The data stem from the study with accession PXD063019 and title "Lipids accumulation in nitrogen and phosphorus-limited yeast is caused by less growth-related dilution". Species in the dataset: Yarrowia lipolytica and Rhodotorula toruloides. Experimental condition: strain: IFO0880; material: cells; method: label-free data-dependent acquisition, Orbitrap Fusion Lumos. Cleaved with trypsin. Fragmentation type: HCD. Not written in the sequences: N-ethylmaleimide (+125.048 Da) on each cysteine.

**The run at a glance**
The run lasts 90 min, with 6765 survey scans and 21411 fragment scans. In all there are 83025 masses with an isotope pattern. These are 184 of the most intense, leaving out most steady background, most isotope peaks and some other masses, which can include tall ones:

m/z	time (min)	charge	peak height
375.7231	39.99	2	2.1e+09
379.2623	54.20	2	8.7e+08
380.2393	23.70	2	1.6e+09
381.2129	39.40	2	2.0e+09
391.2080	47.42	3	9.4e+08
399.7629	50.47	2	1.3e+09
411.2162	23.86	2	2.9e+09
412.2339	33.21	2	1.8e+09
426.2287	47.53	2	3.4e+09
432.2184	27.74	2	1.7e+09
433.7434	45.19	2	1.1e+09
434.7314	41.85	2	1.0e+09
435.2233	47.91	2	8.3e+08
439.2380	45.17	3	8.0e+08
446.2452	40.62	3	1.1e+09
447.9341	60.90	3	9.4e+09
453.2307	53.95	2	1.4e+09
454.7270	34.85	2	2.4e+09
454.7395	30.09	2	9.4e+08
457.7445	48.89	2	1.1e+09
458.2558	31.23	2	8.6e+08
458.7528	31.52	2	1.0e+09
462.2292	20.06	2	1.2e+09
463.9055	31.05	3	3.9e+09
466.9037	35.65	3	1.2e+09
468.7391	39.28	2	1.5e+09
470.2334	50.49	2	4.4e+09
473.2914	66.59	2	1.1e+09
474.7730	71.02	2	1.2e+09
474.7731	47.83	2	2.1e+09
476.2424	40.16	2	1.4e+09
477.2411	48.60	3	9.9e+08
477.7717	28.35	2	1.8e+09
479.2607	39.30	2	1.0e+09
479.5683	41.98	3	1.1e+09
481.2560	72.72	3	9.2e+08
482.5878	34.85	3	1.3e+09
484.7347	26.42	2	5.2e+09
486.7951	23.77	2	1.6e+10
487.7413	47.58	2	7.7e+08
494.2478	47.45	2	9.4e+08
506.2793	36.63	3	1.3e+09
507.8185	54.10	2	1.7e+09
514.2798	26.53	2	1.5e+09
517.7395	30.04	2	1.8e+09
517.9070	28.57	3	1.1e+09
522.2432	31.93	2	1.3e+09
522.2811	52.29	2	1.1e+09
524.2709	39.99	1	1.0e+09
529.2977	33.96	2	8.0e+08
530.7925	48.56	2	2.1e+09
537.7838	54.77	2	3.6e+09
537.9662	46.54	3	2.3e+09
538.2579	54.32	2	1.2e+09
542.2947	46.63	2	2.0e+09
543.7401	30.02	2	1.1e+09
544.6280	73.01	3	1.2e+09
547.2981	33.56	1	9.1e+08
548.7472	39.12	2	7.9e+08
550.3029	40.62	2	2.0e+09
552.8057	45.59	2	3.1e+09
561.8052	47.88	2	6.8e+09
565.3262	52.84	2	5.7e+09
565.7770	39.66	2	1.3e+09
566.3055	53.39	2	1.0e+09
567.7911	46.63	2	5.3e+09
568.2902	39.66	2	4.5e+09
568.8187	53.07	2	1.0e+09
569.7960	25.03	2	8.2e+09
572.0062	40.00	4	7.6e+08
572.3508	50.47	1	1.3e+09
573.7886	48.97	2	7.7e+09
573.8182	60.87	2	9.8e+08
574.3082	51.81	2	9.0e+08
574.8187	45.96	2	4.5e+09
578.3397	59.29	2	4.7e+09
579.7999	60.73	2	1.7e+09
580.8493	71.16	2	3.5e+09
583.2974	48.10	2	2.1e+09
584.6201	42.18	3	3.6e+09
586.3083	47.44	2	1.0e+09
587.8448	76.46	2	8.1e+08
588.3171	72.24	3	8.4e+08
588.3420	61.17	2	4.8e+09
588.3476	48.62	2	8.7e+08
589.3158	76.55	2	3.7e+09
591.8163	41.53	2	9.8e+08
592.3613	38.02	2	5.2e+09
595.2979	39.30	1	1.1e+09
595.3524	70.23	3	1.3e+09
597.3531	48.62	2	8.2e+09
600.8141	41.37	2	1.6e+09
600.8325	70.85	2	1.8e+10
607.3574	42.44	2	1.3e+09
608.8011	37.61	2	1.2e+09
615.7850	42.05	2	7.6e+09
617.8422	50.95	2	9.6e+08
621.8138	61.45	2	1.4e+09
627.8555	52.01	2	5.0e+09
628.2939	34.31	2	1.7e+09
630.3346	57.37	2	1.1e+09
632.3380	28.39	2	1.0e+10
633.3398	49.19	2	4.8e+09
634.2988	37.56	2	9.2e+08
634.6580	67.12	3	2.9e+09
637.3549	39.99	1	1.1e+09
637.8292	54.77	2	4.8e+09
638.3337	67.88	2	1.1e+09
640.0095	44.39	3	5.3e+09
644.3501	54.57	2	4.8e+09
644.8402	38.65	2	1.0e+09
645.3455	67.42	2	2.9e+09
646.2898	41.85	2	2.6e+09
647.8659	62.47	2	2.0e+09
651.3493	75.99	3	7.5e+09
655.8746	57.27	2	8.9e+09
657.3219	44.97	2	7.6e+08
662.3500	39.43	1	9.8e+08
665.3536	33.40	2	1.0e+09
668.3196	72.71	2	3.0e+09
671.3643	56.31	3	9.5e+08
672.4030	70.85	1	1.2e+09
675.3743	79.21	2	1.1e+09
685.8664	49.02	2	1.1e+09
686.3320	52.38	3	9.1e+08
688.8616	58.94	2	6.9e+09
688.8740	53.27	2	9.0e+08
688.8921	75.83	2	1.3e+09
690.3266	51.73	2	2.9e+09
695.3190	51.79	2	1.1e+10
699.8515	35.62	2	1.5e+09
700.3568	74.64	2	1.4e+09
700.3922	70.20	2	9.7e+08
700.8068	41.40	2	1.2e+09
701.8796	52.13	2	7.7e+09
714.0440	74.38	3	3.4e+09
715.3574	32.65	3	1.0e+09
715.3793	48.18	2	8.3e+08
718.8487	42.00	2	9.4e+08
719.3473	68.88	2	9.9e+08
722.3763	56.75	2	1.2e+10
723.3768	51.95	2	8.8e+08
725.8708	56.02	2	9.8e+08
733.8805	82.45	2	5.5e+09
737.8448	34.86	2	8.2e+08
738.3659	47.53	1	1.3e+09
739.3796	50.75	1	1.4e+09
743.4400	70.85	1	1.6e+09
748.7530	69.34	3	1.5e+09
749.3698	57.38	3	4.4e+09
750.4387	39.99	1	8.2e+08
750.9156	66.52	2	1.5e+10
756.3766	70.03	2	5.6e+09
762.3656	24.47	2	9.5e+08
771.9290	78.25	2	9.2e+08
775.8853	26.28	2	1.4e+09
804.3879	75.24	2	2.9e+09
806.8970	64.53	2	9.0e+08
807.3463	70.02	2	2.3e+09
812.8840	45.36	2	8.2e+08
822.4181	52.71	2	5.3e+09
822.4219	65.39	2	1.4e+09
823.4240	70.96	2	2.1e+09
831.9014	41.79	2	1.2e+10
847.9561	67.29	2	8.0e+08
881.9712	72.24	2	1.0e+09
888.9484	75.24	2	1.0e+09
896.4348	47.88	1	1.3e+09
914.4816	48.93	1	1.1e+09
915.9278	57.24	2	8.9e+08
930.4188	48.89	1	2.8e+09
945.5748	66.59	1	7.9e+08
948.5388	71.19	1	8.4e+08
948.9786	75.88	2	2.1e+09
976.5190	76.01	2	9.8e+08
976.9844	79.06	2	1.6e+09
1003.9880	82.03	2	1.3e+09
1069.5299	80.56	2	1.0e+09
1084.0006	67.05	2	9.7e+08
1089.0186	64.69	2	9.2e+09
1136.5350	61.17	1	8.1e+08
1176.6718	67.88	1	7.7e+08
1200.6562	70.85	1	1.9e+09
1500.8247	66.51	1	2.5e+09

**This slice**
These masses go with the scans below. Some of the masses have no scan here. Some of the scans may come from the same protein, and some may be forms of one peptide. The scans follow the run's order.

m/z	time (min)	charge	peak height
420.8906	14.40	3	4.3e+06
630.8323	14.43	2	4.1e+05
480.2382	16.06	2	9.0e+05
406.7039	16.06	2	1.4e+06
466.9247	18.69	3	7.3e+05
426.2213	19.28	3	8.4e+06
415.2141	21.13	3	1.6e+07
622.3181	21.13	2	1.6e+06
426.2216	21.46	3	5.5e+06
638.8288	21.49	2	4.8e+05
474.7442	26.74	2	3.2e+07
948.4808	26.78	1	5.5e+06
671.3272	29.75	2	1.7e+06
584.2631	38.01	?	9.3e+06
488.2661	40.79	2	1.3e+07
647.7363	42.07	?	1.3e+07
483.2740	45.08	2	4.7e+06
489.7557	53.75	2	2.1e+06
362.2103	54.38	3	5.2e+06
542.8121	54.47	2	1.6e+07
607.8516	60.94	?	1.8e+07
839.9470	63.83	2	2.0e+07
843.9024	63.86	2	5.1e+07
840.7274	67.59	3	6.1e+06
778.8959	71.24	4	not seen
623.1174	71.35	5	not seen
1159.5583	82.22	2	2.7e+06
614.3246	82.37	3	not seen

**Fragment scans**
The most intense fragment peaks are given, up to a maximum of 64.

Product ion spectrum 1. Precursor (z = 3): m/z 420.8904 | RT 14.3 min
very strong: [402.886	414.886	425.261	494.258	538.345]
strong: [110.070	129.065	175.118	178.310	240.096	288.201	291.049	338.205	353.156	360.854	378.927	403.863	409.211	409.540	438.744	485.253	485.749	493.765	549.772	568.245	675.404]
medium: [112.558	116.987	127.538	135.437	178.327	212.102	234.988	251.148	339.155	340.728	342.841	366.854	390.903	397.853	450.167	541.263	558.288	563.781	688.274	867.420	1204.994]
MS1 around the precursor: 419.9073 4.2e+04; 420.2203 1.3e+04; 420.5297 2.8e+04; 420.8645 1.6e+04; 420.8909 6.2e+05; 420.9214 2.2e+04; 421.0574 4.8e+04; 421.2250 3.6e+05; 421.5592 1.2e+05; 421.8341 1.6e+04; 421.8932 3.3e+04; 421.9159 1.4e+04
Best hit: QQQSNHIHIR
How sure: 0.99
Runners-up: none
Fragment assignments: immonium H at 110.07; y1 at 175.12; b2-NH3 at 240.10; HI internal at 251.15; y2 at 288.20; y5 2+ at 338.21; b6-H2O 2+ at 353.16; precursor-H2O 3+ at 414.89; y3 at 425.26; y7 2+ at 438.74; y8-H2O 2+ at 493.77; y8-NH3 2+ at 494.26; y4 at 538.35; y9-NH3 2+ at 558.29; b5-H2O at 568.25; y5 at 675.40

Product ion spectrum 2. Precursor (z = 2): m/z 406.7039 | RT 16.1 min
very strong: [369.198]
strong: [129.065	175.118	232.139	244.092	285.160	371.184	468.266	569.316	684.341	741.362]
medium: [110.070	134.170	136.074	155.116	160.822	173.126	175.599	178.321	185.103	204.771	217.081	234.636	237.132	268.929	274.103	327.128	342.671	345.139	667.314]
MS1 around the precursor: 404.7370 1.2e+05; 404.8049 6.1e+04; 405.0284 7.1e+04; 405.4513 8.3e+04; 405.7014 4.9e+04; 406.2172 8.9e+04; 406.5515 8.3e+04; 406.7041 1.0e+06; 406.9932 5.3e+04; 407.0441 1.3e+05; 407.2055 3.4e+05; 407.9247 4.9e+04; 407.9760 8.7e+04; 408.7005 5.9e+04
Best hit: AGDTVHGR
How sure: 0.99
Runners-up: none
Fragment assignments: immonium H at 110.07; b2 at 129.07; y1 at 175.12; DT internal at 217.08; y2 at 232.14; y4 2+ at 234.64; VH internal at 237.13; b3 at 244.09; GDT internal at 274.10; y5 2+ at 285.16; b4-H2O at 327.13; y6 2+ at 342.67; b4 at 345.14; y3 at 369.20; y7 2+ at 371.18; y4 at 468.27; y5 at 569.32; y6-NH3 at 667.31; y6 at 684.34; y7 at 741.36

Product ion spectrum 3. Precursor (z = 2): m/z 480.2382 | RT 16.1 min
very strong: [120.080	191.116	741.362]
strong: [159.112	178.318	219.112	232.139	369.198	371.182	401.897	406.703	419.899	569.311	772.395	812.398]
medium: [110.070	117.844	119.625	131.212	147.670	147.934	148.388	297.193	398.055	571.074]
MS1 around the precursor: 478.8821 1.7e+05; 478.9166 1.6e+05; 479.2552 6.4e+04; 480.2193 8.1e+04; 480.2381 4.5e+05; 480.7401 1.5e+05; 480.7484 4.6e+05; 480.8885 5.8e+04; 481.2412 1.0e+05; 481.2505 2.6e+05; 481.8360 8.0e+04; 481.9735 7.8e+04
Relative to scan 2, the neutral mass is about 147.07 Da heavier. The two peak together, so the shorter may have broken off the longer in the ion source. Recurring here: that scan's y2, y3, y5, y7 and y7 2+.
Best hit: FAGDTVHGR
How sure: 0.90
Runners-up: none
Fragment assignments: immonium H at 110.07; immonium F at 120.08; a2 at 191.12; b2 at 219.11; y2 at 232.14; y3 at 369.20; y7 2+ at 371.18; y8 2+ at 406.70; y5 at 569.31; y7 at 741.36; y8 at 812.40

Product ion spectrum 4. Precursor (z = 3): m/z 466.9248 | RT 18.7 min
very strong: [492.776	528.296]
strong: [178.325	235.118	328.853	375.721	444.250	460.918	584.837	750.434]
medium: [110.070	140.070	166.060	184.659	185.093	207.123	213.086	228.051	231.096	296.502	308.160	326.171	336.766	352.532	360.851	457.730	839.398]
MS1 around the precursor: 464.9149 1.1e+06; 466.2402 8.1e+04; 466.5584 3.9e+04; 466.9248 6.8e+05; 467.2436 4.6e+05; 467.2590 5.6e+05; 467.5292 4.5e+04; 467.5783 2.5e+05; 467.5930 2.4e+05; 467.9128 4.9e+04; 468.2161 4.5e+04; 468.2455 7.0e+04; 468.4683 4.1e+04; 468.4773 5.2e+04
Best hit: unassigned

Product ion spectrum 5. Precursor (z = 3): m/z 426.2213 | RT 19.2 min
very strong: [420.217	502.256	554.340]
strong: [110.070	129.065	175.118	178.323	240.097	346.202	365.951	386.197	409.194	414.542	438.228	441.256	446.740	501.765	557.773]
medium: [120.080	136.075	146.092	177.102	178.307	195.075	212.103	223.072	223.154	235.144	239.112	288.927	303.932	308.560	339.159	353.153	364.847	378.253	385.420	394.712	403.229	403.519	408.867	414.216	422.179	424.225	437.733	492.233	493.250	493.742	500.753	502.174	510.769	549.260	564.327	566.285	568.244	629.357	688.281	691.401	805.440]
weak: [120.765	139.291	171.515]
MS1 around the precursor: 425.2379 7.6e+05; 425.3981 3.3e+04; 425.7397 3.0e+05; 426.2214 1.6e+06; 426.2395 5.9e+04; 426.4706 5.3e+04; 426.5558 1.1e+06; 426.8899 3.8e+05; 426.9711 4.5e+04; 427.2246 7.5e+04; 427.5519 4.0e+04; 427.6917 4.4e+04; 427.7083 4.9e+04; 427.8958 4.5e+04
Against scan 1, this peptide measures about 15.99 Da heavier. Shared peaks include that scan's y1. Moved by the same mass, divided by the ion's charge: that scan's y3 to 441.26, y4 to 554.34, y5 to 691.40, y5 2+ to 346.20, y7 2+ to 446.74.
Best hit: QQQSNHIH[+15.9949]IR
How sure: 0.75
Runners-up: something unlisted, 0.25
Fragment assignments: immonium H at 110.07; y1 at 175.12; b2-H2O at 239.11; b2-NH3 at 240.10; y5 2+ at 346.20; b6-H2O 2+ at 353.15; y6-NH3 2+ at 394.71; precursor-H2O 3+ at 420.22; y3-NH3 at 424.23; y7-H2O 2+ at 437.73; y7-NH3 2+ at 438.23; y3 at 441.26; y7 2+ at 446.74; y8-H2O 2+ at 501.77; y8-NH3 2+ at 502.26; y8 2+ at 510.77; y4 at 554.34; y9-NH3 2+ at 566.29; b5-H2O at 568.24; y5 at 691.40; y6 at 805.44

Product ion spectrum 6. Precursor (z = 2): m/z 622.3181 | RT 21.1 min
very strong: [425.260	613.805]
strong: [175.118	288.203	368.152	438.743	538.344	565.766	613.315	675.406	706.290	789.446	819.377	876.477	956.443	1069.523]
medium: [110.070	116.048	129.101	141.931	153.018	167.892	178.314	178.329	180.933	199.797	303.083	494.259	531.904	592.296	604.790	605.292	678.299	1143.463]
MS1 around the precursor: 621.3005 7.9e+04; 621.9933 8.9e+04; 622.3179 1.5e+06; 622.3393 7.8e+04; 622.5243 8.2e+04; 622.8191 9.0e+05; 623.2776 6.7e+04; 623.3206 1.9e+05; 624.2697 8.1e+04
Against scan 1, this peptide measures about 17.03 Da lighter. Recurring here: that scan's y1, y2, y3, y4, y5 and y7 2+.
Best hit: [-17.0265]-QQQSNHIHIR
How sure: 0.99
Runners-up: none
Fragment assignments: immonium H at 110.07; y1 at 175.12; y2 at 288.20; b3 at 368.15; y3 at 425.26; y7 2+ at 438.74; y8-NH3 2+ at 494.26; y4 at 538.34; precursor-H2O 2+ at 613.32; precursor-NH3 2+ at 613.81; y5 at 675.41; a6 at 678.30; b6 at 706.29; y6 at 789.45; b7 at 819.38; y7 at 876.48; b8 at 956.44; b9 at 1069.52

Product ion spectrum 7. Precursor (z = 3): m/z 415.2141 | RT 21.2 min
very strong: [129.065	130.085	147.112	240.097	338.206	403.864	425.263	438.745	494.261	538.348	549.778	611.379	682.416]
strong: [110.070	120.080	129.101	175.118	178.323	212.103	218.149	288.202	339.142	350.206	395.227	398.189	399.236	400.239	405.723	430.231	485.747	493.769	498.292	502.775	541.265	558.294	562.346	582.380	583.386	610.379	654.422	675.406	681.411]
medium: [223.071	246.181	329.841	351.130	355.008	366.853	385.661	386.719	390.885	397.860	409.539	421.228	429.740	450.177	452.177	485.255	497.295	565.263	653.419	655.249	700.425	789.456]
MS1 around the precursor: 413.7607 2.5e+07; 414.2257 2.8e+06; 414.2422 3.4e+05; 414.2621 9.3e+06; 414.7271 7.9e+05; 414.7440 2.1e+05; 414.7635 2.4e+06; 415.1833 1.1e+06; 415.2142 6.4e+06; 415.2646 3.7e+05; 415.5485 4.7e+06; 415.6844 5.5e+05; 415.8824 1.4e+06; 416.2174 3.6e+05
The same neutral mass as scan 6, at another charge and at about the same time. The peaks in common include scan 6's y1, y2, y3, y4, y5, y6 and y7 2+.
Best hit: [-17.0265]-QQQSNHIHIR
How sure: 0.99
Runners-up: none
Fragment assignments: immonium H at 110.07; y1 at 175.12; a2 at 212.10; b2-NH3 at 223.07; b2 at 240.10; y2 at 288.20; y5 2+ at 338.21; SNH internal at 339.14; b3-NH3 at 351.13; y6-NH3 2+ at 386.72; y6 2+ at 395.23; precursor-NH3 3+ at 409.54; y3 at 425.26; y7-H2O 2+ at 429.74; y7-NH3 2+ at 430.23; y7 2+ at 438.75; y8-H2O 2+ at 493.77; y8-NH3 2+ at 494.26; y8 2+ at 502.78; y4 at 538.35; y9-NH3 2+ at 558.29; y5 at 675.41; y6 at 789.46

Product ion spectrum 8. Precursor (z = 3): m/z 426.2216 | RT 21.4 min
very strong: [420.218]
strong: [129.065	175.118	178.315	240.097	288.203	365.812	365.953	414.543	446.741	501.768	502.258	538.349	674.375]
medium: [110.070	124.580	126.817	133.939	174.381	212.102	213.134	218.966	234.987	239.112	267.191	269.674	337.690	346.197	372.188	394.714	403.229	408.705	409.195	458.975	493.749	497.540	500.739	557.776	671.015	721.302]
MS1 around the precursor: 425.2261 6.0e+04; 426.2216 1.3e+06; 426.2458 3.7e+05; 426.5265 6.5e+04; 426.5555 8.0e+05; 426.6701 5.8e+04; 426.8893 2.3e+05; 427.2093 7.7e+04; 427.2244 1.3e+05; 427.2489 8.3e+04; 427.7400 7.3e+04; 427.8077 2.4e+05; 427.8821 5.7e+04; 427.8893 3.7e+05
Against scan 1, the neutral mass is about 15.99 Da heavier. Recurring here: that scan's y1, y2 and y4. Moved by the same mass, divided by the ion's charge: scan 1's y5 2+ to 346.20, y7 2+ to 446.74.
Best hit: QQQSNH[+15.9949]IHIR
How sure: 0.90
Runners-up: none
Fragment assignments: immonium H at 110.07; y1 at 175.12; y3 2+ at 213.13; b2-H2O at 239.11; b2-NH3 at 240.10; y4 2+ at 269.67; y2 at 288.20; y5-NH3 2+ at 337.69; y5 2+ at 346.20; y6-NH3 2+ at 394.71; y6 2+ at 403.23; precursor-H2O 3+ at 420.22; y7 2+ at 446.74; y8-H2O 2+ at 501.77; y8-NH3 2+ at 502.26; y4 at 538.35; y5-NH3 at 674.38; b6-H2O at 721.30

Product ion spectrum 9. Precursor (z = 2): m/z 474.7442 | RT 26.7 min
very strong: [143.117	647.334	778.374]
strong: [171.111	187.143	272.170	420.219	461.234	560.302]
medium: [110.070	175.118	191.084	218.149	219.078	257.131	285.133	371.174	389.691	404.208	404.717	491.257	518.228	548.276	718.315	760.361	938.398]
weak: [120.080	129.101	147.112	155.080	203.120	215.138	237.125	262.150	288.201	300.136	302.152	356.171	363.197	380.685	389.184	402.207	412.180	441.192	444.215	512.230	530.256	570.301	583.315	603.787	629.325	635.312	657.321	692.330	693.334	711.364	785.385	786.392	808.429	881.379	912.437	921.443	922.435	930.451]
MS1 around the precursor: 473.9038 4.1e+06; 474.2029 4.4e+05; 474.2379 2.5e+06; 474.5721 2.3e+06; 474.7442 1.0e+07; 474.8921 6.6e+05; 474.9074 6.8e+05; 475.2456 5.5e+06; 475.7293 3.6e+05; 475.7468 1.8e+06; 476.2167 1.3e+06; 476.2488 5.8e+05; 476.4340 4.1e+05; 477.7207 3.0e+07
Best hit: AVMSVGGEAK
How sure: 0.99
Runners-up: none
Fragment assignments: y1-H2O at 129.10; a2 at 143.12; y1 at 147.11; b2 at 171.11; MS-CO internal at 191.08; y2 at 218.15; MS internal at 219.08; b3 at 302.15; b4-H2O at 371.17; y8-H2O 2+ at 380.69; b4 at 389.18; y8 2+ at 389.69; y4 at 404.21; y5 at 461.23; y6 at 560.30; y7-H2O at 629.33; y7 at 647.33; y8-H2O at 760.36; y8 at 778.37

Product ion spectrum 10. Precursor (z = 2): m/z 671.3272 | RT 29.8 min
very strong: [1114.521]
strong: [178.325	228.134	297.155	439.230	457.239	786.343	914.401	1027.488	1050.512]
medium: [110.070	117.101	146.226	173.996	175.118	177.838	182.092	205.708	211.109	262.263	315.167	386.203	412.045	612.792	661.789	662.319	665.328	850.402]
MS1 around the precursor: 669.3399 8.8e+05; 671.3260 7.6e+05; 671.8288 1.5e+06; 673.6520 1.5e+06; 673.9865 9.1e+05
Best hit: VQSIQAEM[+15.9949]TYR
How sure: 0.95
Runners-up: none
Fragment assignments: y1 at 175.12; b2-NH3 at 211.11; b2 at 228.13; b3-H2O at 297.16; b3 at 315.17; y3 at 439.23; QSIQ internal at 457.24; y10-H2O 2+ at 612.79; precursor-H2O 2+ at 662.32; y6 at 786.34; y7-CH4SO at 850.40; y7 at 914.40; y8 at 1027.49; y9 at 1114.52

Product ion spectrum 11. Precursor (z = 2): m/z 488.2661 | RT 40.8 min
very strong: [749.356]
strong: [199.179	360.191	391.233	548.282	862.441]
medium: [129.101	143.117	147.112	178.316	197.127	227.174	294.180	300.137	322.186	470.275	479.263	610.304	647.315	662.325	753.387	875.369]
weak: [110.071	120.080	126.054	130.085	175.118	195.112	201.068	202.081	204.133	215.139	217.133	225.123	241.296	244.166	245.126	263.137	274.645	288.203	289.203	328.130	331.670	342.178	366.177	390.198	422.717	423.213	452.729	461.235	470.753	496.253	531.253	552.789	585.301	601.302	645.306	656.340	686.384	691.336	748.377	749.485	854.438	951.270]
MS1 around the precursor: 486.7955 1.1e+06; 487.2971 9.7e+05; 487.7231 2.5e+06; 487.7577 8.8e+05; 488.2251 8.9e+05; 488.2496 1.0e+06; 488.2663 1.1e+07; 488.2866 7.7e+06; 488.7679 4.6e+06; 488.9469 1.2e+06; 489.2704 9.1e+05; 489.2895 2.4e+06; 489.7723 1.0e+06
Best hit: ILSNPEFR
How sure: 0.90
Runners-up: none
Fragment assignments: immonium F at 120.08; y1 at 175.12; a2 at 199.18; SN internal at 202.08; b2 at 227.17; y4 2+ at 274.65; y2 at 322.19; y5 2+ at 331.67; y6-H2O 2+ at 366.18; y7-H2O 2+ at 422.72; y7-NH3 2+ at 423.21; precursor-H2O 2+ at 479.26; y4-NH3 at 531.25; y4 at 548.28; y5 at 662.33; y6 at 749.36; y7 at 862.44

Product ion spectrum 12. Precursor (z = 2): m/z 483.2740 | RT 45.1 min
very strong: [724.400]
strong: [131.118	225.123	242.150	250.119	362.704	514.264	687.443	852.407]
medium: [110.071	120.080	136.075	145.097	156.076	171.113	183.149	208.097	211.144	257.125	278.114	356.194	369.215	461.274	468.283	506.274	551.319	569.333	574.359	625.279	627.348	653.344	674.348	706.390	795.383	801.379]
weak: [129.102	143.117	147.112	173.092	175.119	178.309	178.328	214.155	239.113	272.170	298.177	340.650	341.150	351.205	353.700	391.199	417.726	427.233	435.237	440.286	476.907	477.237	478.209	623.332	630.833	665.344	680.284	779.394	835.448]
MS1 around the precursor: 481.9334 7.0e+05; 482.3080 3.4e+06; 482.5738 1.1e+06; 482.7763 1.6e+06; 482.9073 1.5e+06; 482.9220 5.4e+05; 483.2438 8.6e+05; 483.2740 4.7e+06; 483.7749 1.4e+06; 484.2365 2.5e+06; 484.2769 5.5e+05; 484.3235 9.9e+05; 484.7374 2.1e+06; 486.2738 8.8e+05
Best hit: LQPLSAVTH
How sure: 0.99
Runners-up: none
Fragment assignments: immonium H at 110.07; AV-CO internal at 143.12; y1 at 156.08; AV internal at 171.11; PL-CO internal at 183.15; PL internal at 211.14; a2 at 214.16; b2-NH3 at 225.12; y2-H2O at 239.11; b2 at 242.15; y2 at 257.13; PLS internal at 298.18; y7-H2O 2+ at 353.70; y3 at 356.19; y7 2+ at 362.70; PLSA internal at 369.22; y8-H2O 2+ at 417.73; y4 at 427.23; PLSAV internal at 468.28; y5 at 514.26; PLSAVT internal at 569.33; y6 at 627.35; y7-H2O at 706.39; y7 at 724.40

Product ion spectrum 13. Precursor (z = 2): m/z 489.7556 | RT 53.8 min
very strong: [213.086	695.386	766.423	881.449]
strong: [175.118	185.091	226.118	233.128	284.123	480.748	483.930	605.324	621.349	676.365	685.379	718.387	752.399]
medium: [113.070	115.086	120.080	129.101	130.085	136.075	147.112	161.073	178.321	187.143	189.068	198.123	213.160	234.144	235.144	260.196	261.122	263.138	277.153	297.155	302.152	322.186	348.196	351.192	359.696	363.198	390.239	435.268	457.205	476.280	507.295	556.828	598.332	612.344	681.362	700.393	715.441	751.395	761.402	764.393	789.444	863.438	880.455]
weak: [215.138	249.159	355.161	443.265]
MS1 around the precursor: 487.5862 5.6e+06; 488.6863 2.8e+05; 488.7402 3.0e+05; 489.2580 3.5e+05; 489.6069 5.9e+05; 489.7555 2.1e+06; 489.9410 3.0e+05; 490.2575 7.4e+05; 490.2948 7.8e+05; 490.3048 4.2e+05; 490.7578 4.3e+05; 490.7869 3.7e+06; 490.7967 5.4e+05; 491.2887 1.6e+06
Best hit: PDAPYIFR
How sure: 0.99
Runners-up: none
Fragment assignments: immonium F at 120.08; immonium Y at 136.08; y1 at 175.12; a2 at 185.09; b2 at 213.09; PY-CO internal at 233.13; YI-CO internal at 249.16; PY internal at 261.12; YI internal at 277.15; b3 at 284.12; y2 at 322.19; y5 2+ at 348.20; y3 at 435.27; precursor-H2O 2+ at 480.75; y4 at 598.33; y5 at 695.39; y6 at 766.42; y7-H2O at 863.44; y7 at 881.45

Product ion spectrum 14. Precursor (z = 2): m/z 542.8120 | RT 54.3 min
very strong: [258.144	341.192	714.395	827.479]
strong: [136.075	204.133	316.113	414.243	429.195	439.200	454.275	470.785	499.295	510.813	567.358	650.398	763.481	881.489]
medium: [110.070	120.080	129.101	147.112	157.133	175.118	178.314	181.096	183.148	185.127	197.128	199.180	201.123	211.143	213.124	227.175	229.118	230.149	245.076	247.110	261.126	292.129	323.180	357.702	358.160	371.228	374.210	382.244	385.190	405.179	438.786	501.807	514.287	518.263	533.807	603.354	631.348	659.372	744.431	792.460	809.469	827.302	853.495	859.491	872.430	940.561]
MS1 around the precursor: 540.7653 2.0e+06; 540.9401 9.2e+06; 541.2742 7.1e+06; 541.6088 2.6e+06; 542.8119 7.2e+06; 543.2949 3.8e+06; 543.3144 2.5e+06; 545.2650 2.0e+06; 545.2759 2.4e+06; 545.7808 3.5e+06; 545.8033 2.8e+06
Best hit: SGILM[+15.9949]LIHGK
How sure: 0.99
Runners-up: none
Fragment assignments: immonium H at 110.07; y1-H2O at 129.10; y1 at 147.11; IL-CO internal at 199.18; y2 at 204.13; IL internal at 227.18; a3 at 230.15; b3 at 258.14; LM[+15.9949] internal at 261.13; y3-H2O at 323.18; y3 at 341.19; y6 2+ at 357.70; b4 at 371.23; ILM[+15.9949] internal at 374.21; y7-CH4SO 2+ at 382.24; y7 2+ at 414.24; y8-CH4SO 2+ at 438.79; y4 at 454.28; y8 2+ at 470.79; y9 2+ at 499.30; precursor-CH4SO 2+ at 510.81; b5 at 518.26; precursor-H2O 2+ at 533.81; y5 at 567.36; a6 at 603.35; b6 at 631.35; y6-CH4SO at 650.40; y6 at 714.40; b7 at 744.43; y7-CH4SO at 763.48; y7 at 827.48; a8 at 853.50; b8 at 881.49; y8 at 940.56

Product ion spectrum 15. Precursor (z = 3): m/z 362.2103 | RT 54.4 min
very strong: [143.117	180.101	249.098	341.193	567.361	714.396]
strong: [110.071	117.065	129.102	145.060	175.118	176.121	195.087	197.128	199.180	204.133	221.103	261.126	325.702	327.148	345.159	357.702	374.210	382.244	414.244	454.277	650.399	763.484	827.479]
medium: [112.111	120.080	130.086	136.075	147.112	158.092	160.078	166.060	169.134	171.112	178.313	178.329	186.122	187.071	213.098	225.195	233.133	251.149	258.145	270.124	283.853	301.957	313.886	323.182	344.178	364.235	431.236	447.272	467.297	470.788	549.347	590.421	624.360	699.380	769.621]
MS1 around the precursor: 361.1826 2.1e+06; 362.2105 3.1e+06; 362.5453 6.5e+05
The same neutral mass as scan 14, in a different charge state and at about the same time. Recurring here: that scan's y3, y4, y5, y6, y6 2+, y7, y7 2+ and y8 2+.
Best hit: SGILM[+15.9949]LIHGK
How sure: 0.99
Runners-up: none
Fragment assignments: immonium H at 110.07; a2 at 117.07; y1-H2O at 129.10; y1-NH3 at 130.09; b2 at 145.06; y1 at 147.11; y2-H2O at 186.12; y2 at 204.13; b3 at 258.15; y3-H2O at 323.18; y6-CH4SO 2+ at 325.70; y3 at 341.19; y6 2+ at 357.70; LIH internal at 364.24; ILM[+15.9949] internal at 374.21; y7-CH4SO 2+ at 382.24; y7 2+ at 414.24; y4 at 454.28; y8 2+ at 470.79; y5 at 567.36; y6-CH4SO at 650.40; y6 at 714.40; y7-CH4SO at 763.48; y7 at 827.48

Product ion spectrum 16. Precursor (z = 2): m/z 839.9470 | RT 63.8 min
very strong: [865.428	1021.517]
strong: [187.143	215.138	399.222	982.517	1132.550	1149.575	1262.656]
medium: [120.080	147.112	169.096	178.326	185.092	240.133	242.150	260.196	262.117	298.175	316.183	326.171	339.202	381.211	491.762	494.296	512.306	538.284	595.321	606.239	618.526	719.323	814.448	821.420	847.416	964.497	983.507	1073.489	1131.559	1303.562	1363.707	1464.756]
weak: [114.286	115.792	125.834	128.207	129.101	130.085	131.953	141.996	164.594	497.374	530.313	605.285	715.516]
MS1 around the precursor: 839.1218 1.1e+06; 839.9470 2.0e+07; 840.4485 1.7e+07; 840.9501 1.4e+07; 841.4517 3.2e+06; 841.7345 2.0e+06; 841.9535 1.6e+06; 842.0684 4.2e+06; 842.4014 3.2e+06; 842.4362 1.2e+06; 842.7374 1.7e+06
Best hit: TITTLQGVPTEYDLK
How sure: 0.99
Runners-up: none
Fragment assignments: y1-H2O at 129.10; y1-NH3 at 130.09; y1 at 147.11; a2 at 187.14; b2 at 215.14; LQ internal at 242.15; y2 at 260.20; b3-H2O at 298.18; b3 at 316.18; b4-H2O at 399.22; b5-H2O at 512.31; b5 at 530.31; y4 at 538.28; PTEYD internal at 606.24; PTEYDL internal at 719.32; y7-H2O at 847.42; y7 at 865.43; y8 at 964.50; y9 at 1021.52; y10-H2O at 1131.56; y10-NH3 at 1132.55; y10 at 1149.58; y11 at 1262.66; y12 at 1363.71; y13 at 1464.76

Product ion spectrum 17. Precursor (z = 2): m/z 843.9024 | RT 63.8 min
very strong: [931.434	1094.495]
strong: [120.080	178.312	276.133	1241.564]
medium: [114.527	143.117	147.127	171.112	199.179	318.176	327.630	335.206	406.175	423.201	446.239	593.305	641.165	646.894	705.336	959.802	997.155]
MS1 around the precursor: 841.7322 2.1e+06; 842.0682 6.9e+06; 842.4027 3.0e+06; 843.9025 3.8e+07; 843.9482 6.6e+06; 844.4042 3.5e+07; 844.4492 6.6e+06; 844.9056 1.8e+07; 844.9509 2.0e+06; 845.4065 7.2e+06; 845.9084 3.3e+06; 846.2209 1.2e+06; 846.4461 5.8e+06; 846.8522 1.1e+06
Best hit: AVFQFYPESDEQVK
How sure: 0.90
Runners-up: none
Fragment assignments: immonium F at 120.08; a2 at 143.12; b2 at 171.11; FQ internal at 276.13; b3 at 318.18; FQF internal at 423.20; b4 at 446.24; b5 at 593.31; y6 at 705.34; y8 at 931.43; y9 at 1094.50; y10 at 1241.56

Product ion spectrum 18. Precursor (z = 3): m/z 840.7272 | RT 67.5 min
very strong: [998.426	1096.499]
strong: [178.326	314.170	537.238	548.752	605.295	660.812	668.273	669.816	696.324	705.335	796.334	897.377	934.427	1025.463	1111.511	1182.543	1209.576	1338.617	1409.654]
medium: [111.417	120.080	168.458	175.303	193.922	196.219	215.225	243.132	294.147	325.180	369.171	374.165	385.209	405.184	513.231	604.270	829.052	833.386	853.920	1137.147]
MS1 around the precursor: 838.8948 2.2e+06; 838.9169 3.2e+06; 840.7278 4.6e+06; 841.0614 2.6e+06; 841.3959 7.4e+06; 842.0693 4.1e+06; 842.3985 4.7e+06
Best hit: SSSAAGAHVDAAALEALTTQMNEM[+15.9949]K
How sure: 0.90
Runners-up: none
Fragment assignments: LE internal at 243.13; y2 at 294.15; ALE internal at 314.17; AALE internal at 385.21; b12 2+ at 513.23; y4 at 537.24; b13 2+ at 548.75; y5-CH4SO at 604.27; b14 2+ at 605.30; b15-H2O 2+ at 660.81; y5 at 668.27; b15 2+ at 669.82; b16-H2O 2+ at 696.32; b16 2+ at 705.34; y6 at 796.33; b19-H2O 2+ at 853.92; y7 at 897.38; y8-CH4SO at 934.43; y8 at 998.43; b12 at 1025.46; b13 at 1096.50; y9 at 1111.51; y10 at 1182.54; b14 at 1209.58; b15 at 1338.62; b16 at 1409.65

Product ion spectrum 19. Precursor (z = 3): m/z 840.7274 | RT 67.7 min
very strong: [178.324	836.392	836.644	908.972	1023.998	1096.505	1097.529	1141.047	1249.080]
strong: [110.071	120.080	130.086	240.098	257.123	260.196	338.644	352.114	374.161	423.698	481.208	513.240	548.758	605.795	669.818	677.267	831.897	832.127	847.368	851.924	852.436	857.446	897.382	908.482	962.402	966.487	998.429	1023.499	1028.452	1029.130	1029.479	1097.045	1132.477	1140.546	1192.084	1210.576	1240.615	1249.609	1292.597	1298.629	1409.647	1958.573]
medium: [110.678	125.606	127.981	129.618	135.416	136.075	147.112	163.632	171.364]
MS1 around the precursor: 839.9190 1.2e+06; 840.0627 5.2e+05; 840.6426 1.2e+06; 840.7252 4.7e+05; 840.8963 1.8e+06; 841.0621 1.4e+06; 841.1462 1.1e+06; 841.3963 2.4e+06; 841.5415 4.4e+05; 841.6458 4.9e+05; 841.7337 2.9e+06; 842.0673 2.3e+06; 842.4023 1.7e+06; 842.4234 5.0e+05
The same precursor as scan 18 and at about the same time. A modification may sit on another residue here, which would move the fragments between the two sites. Recurring here: scan 18's b12 2+, b13, b13 2+, b15 2+, b16, y7 and y8.
Best hit: SSSAAGAHVDAAALEALTTQM[+15.9949]NEMK
How sure: 0.60
Runners-up: SSSAAGAHVDAAALEALTTQMNEM[+15.9949]K, 0.25
Fragment assignments under the best match: immonium H at 110.07; y1-NH3 at 130.09; y1 at 147.11; b12 2+ at 513.24; b13 2+ at 548.76; b15 2+ at 669.82; y7 at 897.38; y8 at 998.43; b13 at 1096.51; b16 at 1409.65

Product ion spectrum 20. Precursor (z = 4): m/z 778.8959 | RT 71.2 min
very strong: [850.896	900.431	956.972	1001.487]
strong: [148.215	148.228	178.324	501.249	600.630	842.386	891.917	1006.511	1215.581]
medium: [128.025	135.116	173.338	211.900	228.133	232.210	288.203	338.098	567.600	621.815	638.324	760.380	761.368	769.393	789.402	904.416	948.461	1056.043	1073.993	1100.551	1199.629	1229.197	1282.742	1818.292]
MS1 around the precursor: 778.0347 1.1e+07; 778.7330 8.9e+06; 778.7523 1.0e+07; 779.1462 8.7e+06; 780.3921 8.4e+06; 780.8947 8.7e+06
Best hit: QEQAHPHGAHPDPLGQVIVVPDLGTDDLR via the M+1 peak
How sure: 0.90
Runners-up: none
Fragment assignments: QV internal at 228.13; y2 at 288.20; y9 2+ at 501.25; b16 3+ at 567.60; b17 3+ at 600.63; b18 3+ at 638.32; y7 at 789.40; b16-NH3 2+ at 842.39; b16 2+ at 850.90; b17-NH3 2+ at 891.92; b17 2+ at 900.43; b18-NH3 2+ at 948.46; b18 2+ at 956.97; y9 at 1001.49; b19 2+ at 1006.51; b20 2+ at 1056.04; y10 at 1100.55; y11 at 1199.63

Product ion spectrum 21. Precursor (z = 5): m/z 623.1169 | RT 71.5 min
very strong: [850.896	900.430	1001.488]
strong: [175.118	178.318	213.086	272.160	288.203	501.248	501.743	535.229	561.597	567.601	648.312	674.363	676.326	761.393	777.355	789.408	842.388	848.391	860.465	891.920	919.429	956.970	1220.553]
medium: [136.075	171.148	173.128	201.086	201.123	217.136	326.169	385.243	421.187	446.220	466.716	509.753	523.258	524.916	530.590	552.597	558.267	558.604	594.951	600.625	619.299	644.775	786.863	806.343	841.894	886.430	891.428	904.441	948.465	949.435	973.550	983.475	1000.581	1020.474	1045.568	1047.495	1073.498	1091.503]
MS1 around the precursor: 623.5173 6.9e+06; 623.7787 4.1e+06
Best hit: QEQAHPHGAHPDPLGQVIVVPDLGTDDLR
How sure: 0.90
Runners-up: none
Fragment assignments: y1 at 175.12; PD internal at 213.09; LGT internal at 272.16; y2 at 288.20; DPL internal at 326.17; y9 2+ at 501.25; b15 3+ at 524.92; b16 3+ at 567.60; b17 3+ at 600.63; y5 at 619.30; b12-NH3 2+ at 644.78; y6 at 676.33; b15 2+ at 786.86; y7 at 789.41; b16-H2O 2+ at 841.89; b16-NH3 2+ at 842.39; b16 2+ at 850.90; y8-H2O at 886.43; b17-H2O 2+ at 891.43; b17-NH3 2+ at 891.92; b17 2+ at 900.43; y8 at 904.44; b18-NH3 2+ at 948.47; b18 2+ at 956.97; y9-H2O at 983.48; y9 at 1001.49

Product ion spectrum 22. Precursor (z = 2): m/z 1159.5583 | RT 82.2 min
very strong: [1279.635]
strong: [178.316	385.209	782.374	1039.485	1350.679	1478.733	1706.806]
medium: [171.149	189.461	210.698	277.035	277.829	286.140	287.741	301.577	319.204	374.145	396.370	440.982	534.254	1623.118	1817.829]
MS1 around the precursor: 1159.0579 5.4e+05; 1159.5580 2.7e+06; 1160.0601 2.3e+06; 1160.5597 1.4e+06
Best hit: VVGEVQCGAAPTWLTFSQDGK
How sure: 0.90
Runners-up: none
Fragment assignments: a2 at 171.15; VGE internal at 286.14; b4 at 385.21; y5 at 534.25; y7 at 782.37; b10 at 1039.49; y11 at 1279.64; y12 at 1350.68; y14 at 1478.73; y15 at 1706.81; y16-NH3 at 1817.83

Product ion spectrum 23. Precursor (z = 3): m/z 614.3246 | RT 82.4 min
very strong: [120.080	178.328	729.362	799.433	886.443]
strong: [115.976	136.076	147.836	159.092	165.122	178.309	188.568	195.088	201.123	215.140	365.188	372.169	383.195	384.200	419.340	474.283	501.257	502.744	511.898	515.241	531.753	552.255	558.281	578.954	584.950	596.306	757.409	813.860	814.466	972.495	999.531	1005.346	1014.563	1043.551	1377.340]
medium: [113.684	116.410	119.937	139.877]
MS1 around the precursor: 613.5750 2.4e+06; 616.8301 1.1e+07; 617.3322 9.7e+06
Best hit: RVAFPADELLPLSCGK
How sure: 0.70
Runners-up: something unlisted, 0.30
Fragment assignments: b2-NH3 2+ at 120.08; y6 2+ at 365.19; b4 at 474.28; y6 at 729.36; b7 at 757.41; b8 at 886.44; b9 at 999.53

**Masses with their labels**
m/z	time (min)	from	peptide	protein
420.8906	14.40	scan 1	QQQSNHIHIR	Rab escort protein (A0A511K8C8)
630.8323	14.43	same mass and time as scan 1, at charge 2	QQQSNHIHIR	Rab escort protein (A0A511K8C8)
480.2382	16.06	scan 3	FAGDTVHGR	protein-serine/threonine phosphatase (A0A2S9ZYL7)
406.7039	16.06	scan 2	AGDTVHGR	protein-serine/threonine phosphatase (A0A2S9ZYL7)
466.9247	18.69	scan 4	unassigned	-
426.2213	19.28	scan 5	QQQSNHIH[+15.9949]IR (uncertain)	Rab escort protein (A0A511K8C8), if the peptide is right
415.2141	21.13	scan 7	[-17.0265]-QQQSNHIHIR	Rab escort protein (A0A511K8C8)
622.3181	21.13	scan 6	[-17.0265]-QQQSNHIHIR	Rab escort protein (A0A511K8C8)
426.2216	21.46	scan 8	QQQSNH[+15.9949]IHIR	Rab escort protein (A0A511K8C8)
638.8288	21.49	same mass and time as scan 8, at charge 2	QQQSNH[+15.9949]IHIR	Rab escort protein (A0A511K8C8)
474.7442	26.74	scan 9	AVMSVGGEAK	protein-serine/threonine phosphatase (A0A2S9ZYL7)
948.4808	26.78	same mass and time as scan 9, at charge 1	AVMSVGGEAK	protein-serine/threonine phosphatase (A0A2S9ZYL7)
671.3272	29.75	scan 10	VQSIQAEM[+15.9949]TYR	BY PROTMAP: gi|472584435|gb|EMS22029.1| williams-Beuren syndrome critical region protein 22 [Rhodosporidium toruloides NP11] gi|647395226|emb|CDR36484.1| RHTO0S02e02806g1_1 [Rhodosporidium toruloides] (A0A0K3CRV5)
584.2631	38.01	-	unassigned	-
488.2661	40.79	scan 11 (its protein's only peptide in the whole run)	ILSNPEFR	Conserved oligomeric Golgi complex subunit 2 (A0A0K3CC75) (rests on one peptide)
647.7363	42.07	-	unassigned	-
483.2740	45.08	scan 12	LQPLSAVTH	BY PROTMAP: gi|342319849|gb|EGU11794.1| MPU1p [Rhodotorula glutinis ATCC 204091] (A0A0K3CBJ3)
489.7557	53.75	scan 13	PDAPYIFR	BY PROTMAP: gi|342319849|gb|EGU11794.1| MPU1p [Rhodotorula glutinis ATCC 204091] (A0A0K3CBJ3)
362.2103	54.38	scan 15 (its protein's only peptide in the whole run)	SGILM[+15.9949]LIHGK	RHTO0S02e04566g1_1 (A0A061AGE6) (rests on one peptide)
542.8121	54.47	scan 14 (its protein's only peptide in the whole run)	SGILM[+15.9949]LIHGK	RHTO0S02e04566g1_1 (A0A061AGE6) (rests on one peptide)
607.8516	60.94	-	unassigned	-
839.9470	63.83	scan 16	TITTLQGVPTEYDLK	Rab escort protein (A0A511K8C8)
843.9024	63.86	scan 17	AVFQFYPESDEQVK	BY PROTMAP: gi|472584435|gb|EMS22029.1| williams-Beuren syndrome critical region protein 22 [Rhodosporidium toruloides NP11] gi|647395226|emb|CDR36484.1| RHTO0S02e02806g1_1 [Rhodosporidium toruloides] (A0A0K3CRV5)
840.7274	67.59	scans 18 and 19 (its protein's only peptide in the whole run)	SSSAAGAHVDAAALEALTTQMNEM[+15.9949]K	BY PROTMAP: gi|647401265|emb|CDR47393.1| RHTO0S14e02982g1_1 [Rhodosporidium toruloides] (A0A0K3C9P1) (rests on one peptide)
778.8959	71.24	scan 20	QEQAHPHGAHPDPLGQVIVVPDLGTDDLR via the M+1 peak	Lactonase, 7-bladed beta-propeller-domain containing protein (A0A0K3CEF4)
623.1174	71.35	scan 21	QEQAHPHGAHPDPLGQVIVVPDLGTDDLR	Lactonase, 7-bladed beta-propeller-domain containing protein (A0A0K3CEF4)
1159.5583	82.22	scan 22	VVGEVQCGAAPTWLTFSQDGK	Lactonase, 7-bladed beta-propeller-domain containing protein (A0A0K3CEF4)
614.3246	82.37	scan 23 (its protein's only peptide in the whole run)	RVAFPADELLPLSCGK (uncertain)	alpha-1,2-Mannosidase (A0A2S9ZX85), if the peptide is right (rests on one peptide)

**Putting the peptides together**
- Scans 1, 6, 7, 8 and 16: 2 peptides of Rab escort protein (Rt10032_c01g0597, A0A511K8C8). These scans cover residues 432-441 and 450-464 of its 519 residues. Scan 5 may belong here too.
- Scans 2, 3 and 9: 3 peptides of protein-serine/threonine phosphatase (AAT19DRAFT_10999, A0A2S9ZYL7). These scans cover residues 107-115 and 178-187 of its 498 residues.
- Scans 10 and 17: 2 peptides of BY PROTMAP: gi|472584435|gb|EMS22029.1| williams-Beuren syndrome critical region protein 22 [Rhodosporidium toruloides NP11] gi|647395226|emb|CDR36484.1| RHTO0S02e02806g1_1 [Rhodosporidium toruloides] (FGENESH: predicted gene_17.171, A0A0K3CRV5). These scans cover residues 30-40 and 164-177 of its 303 residues.
- Scans 12 and 13: 2 peptides of BY PROTMAP: gi|342319849|gb|EGU11794.1| MPU1p [Rhodotorula glutinis ATCC 204091] (FGENESH: predicted gene_3.217, A0A0K3CBJ3). These scans cover residues 9-17 and 638-645 of its 854 residues.
- Scans 20, 21 and 22: 2 peptides of Lactonase, 7-bladed beta-propeller-domain containing protein (FGENESH: predicted gene_5.336, A0A0K3CEF4). These scans cover residues 33-53 and 150-178 of its 409 residues.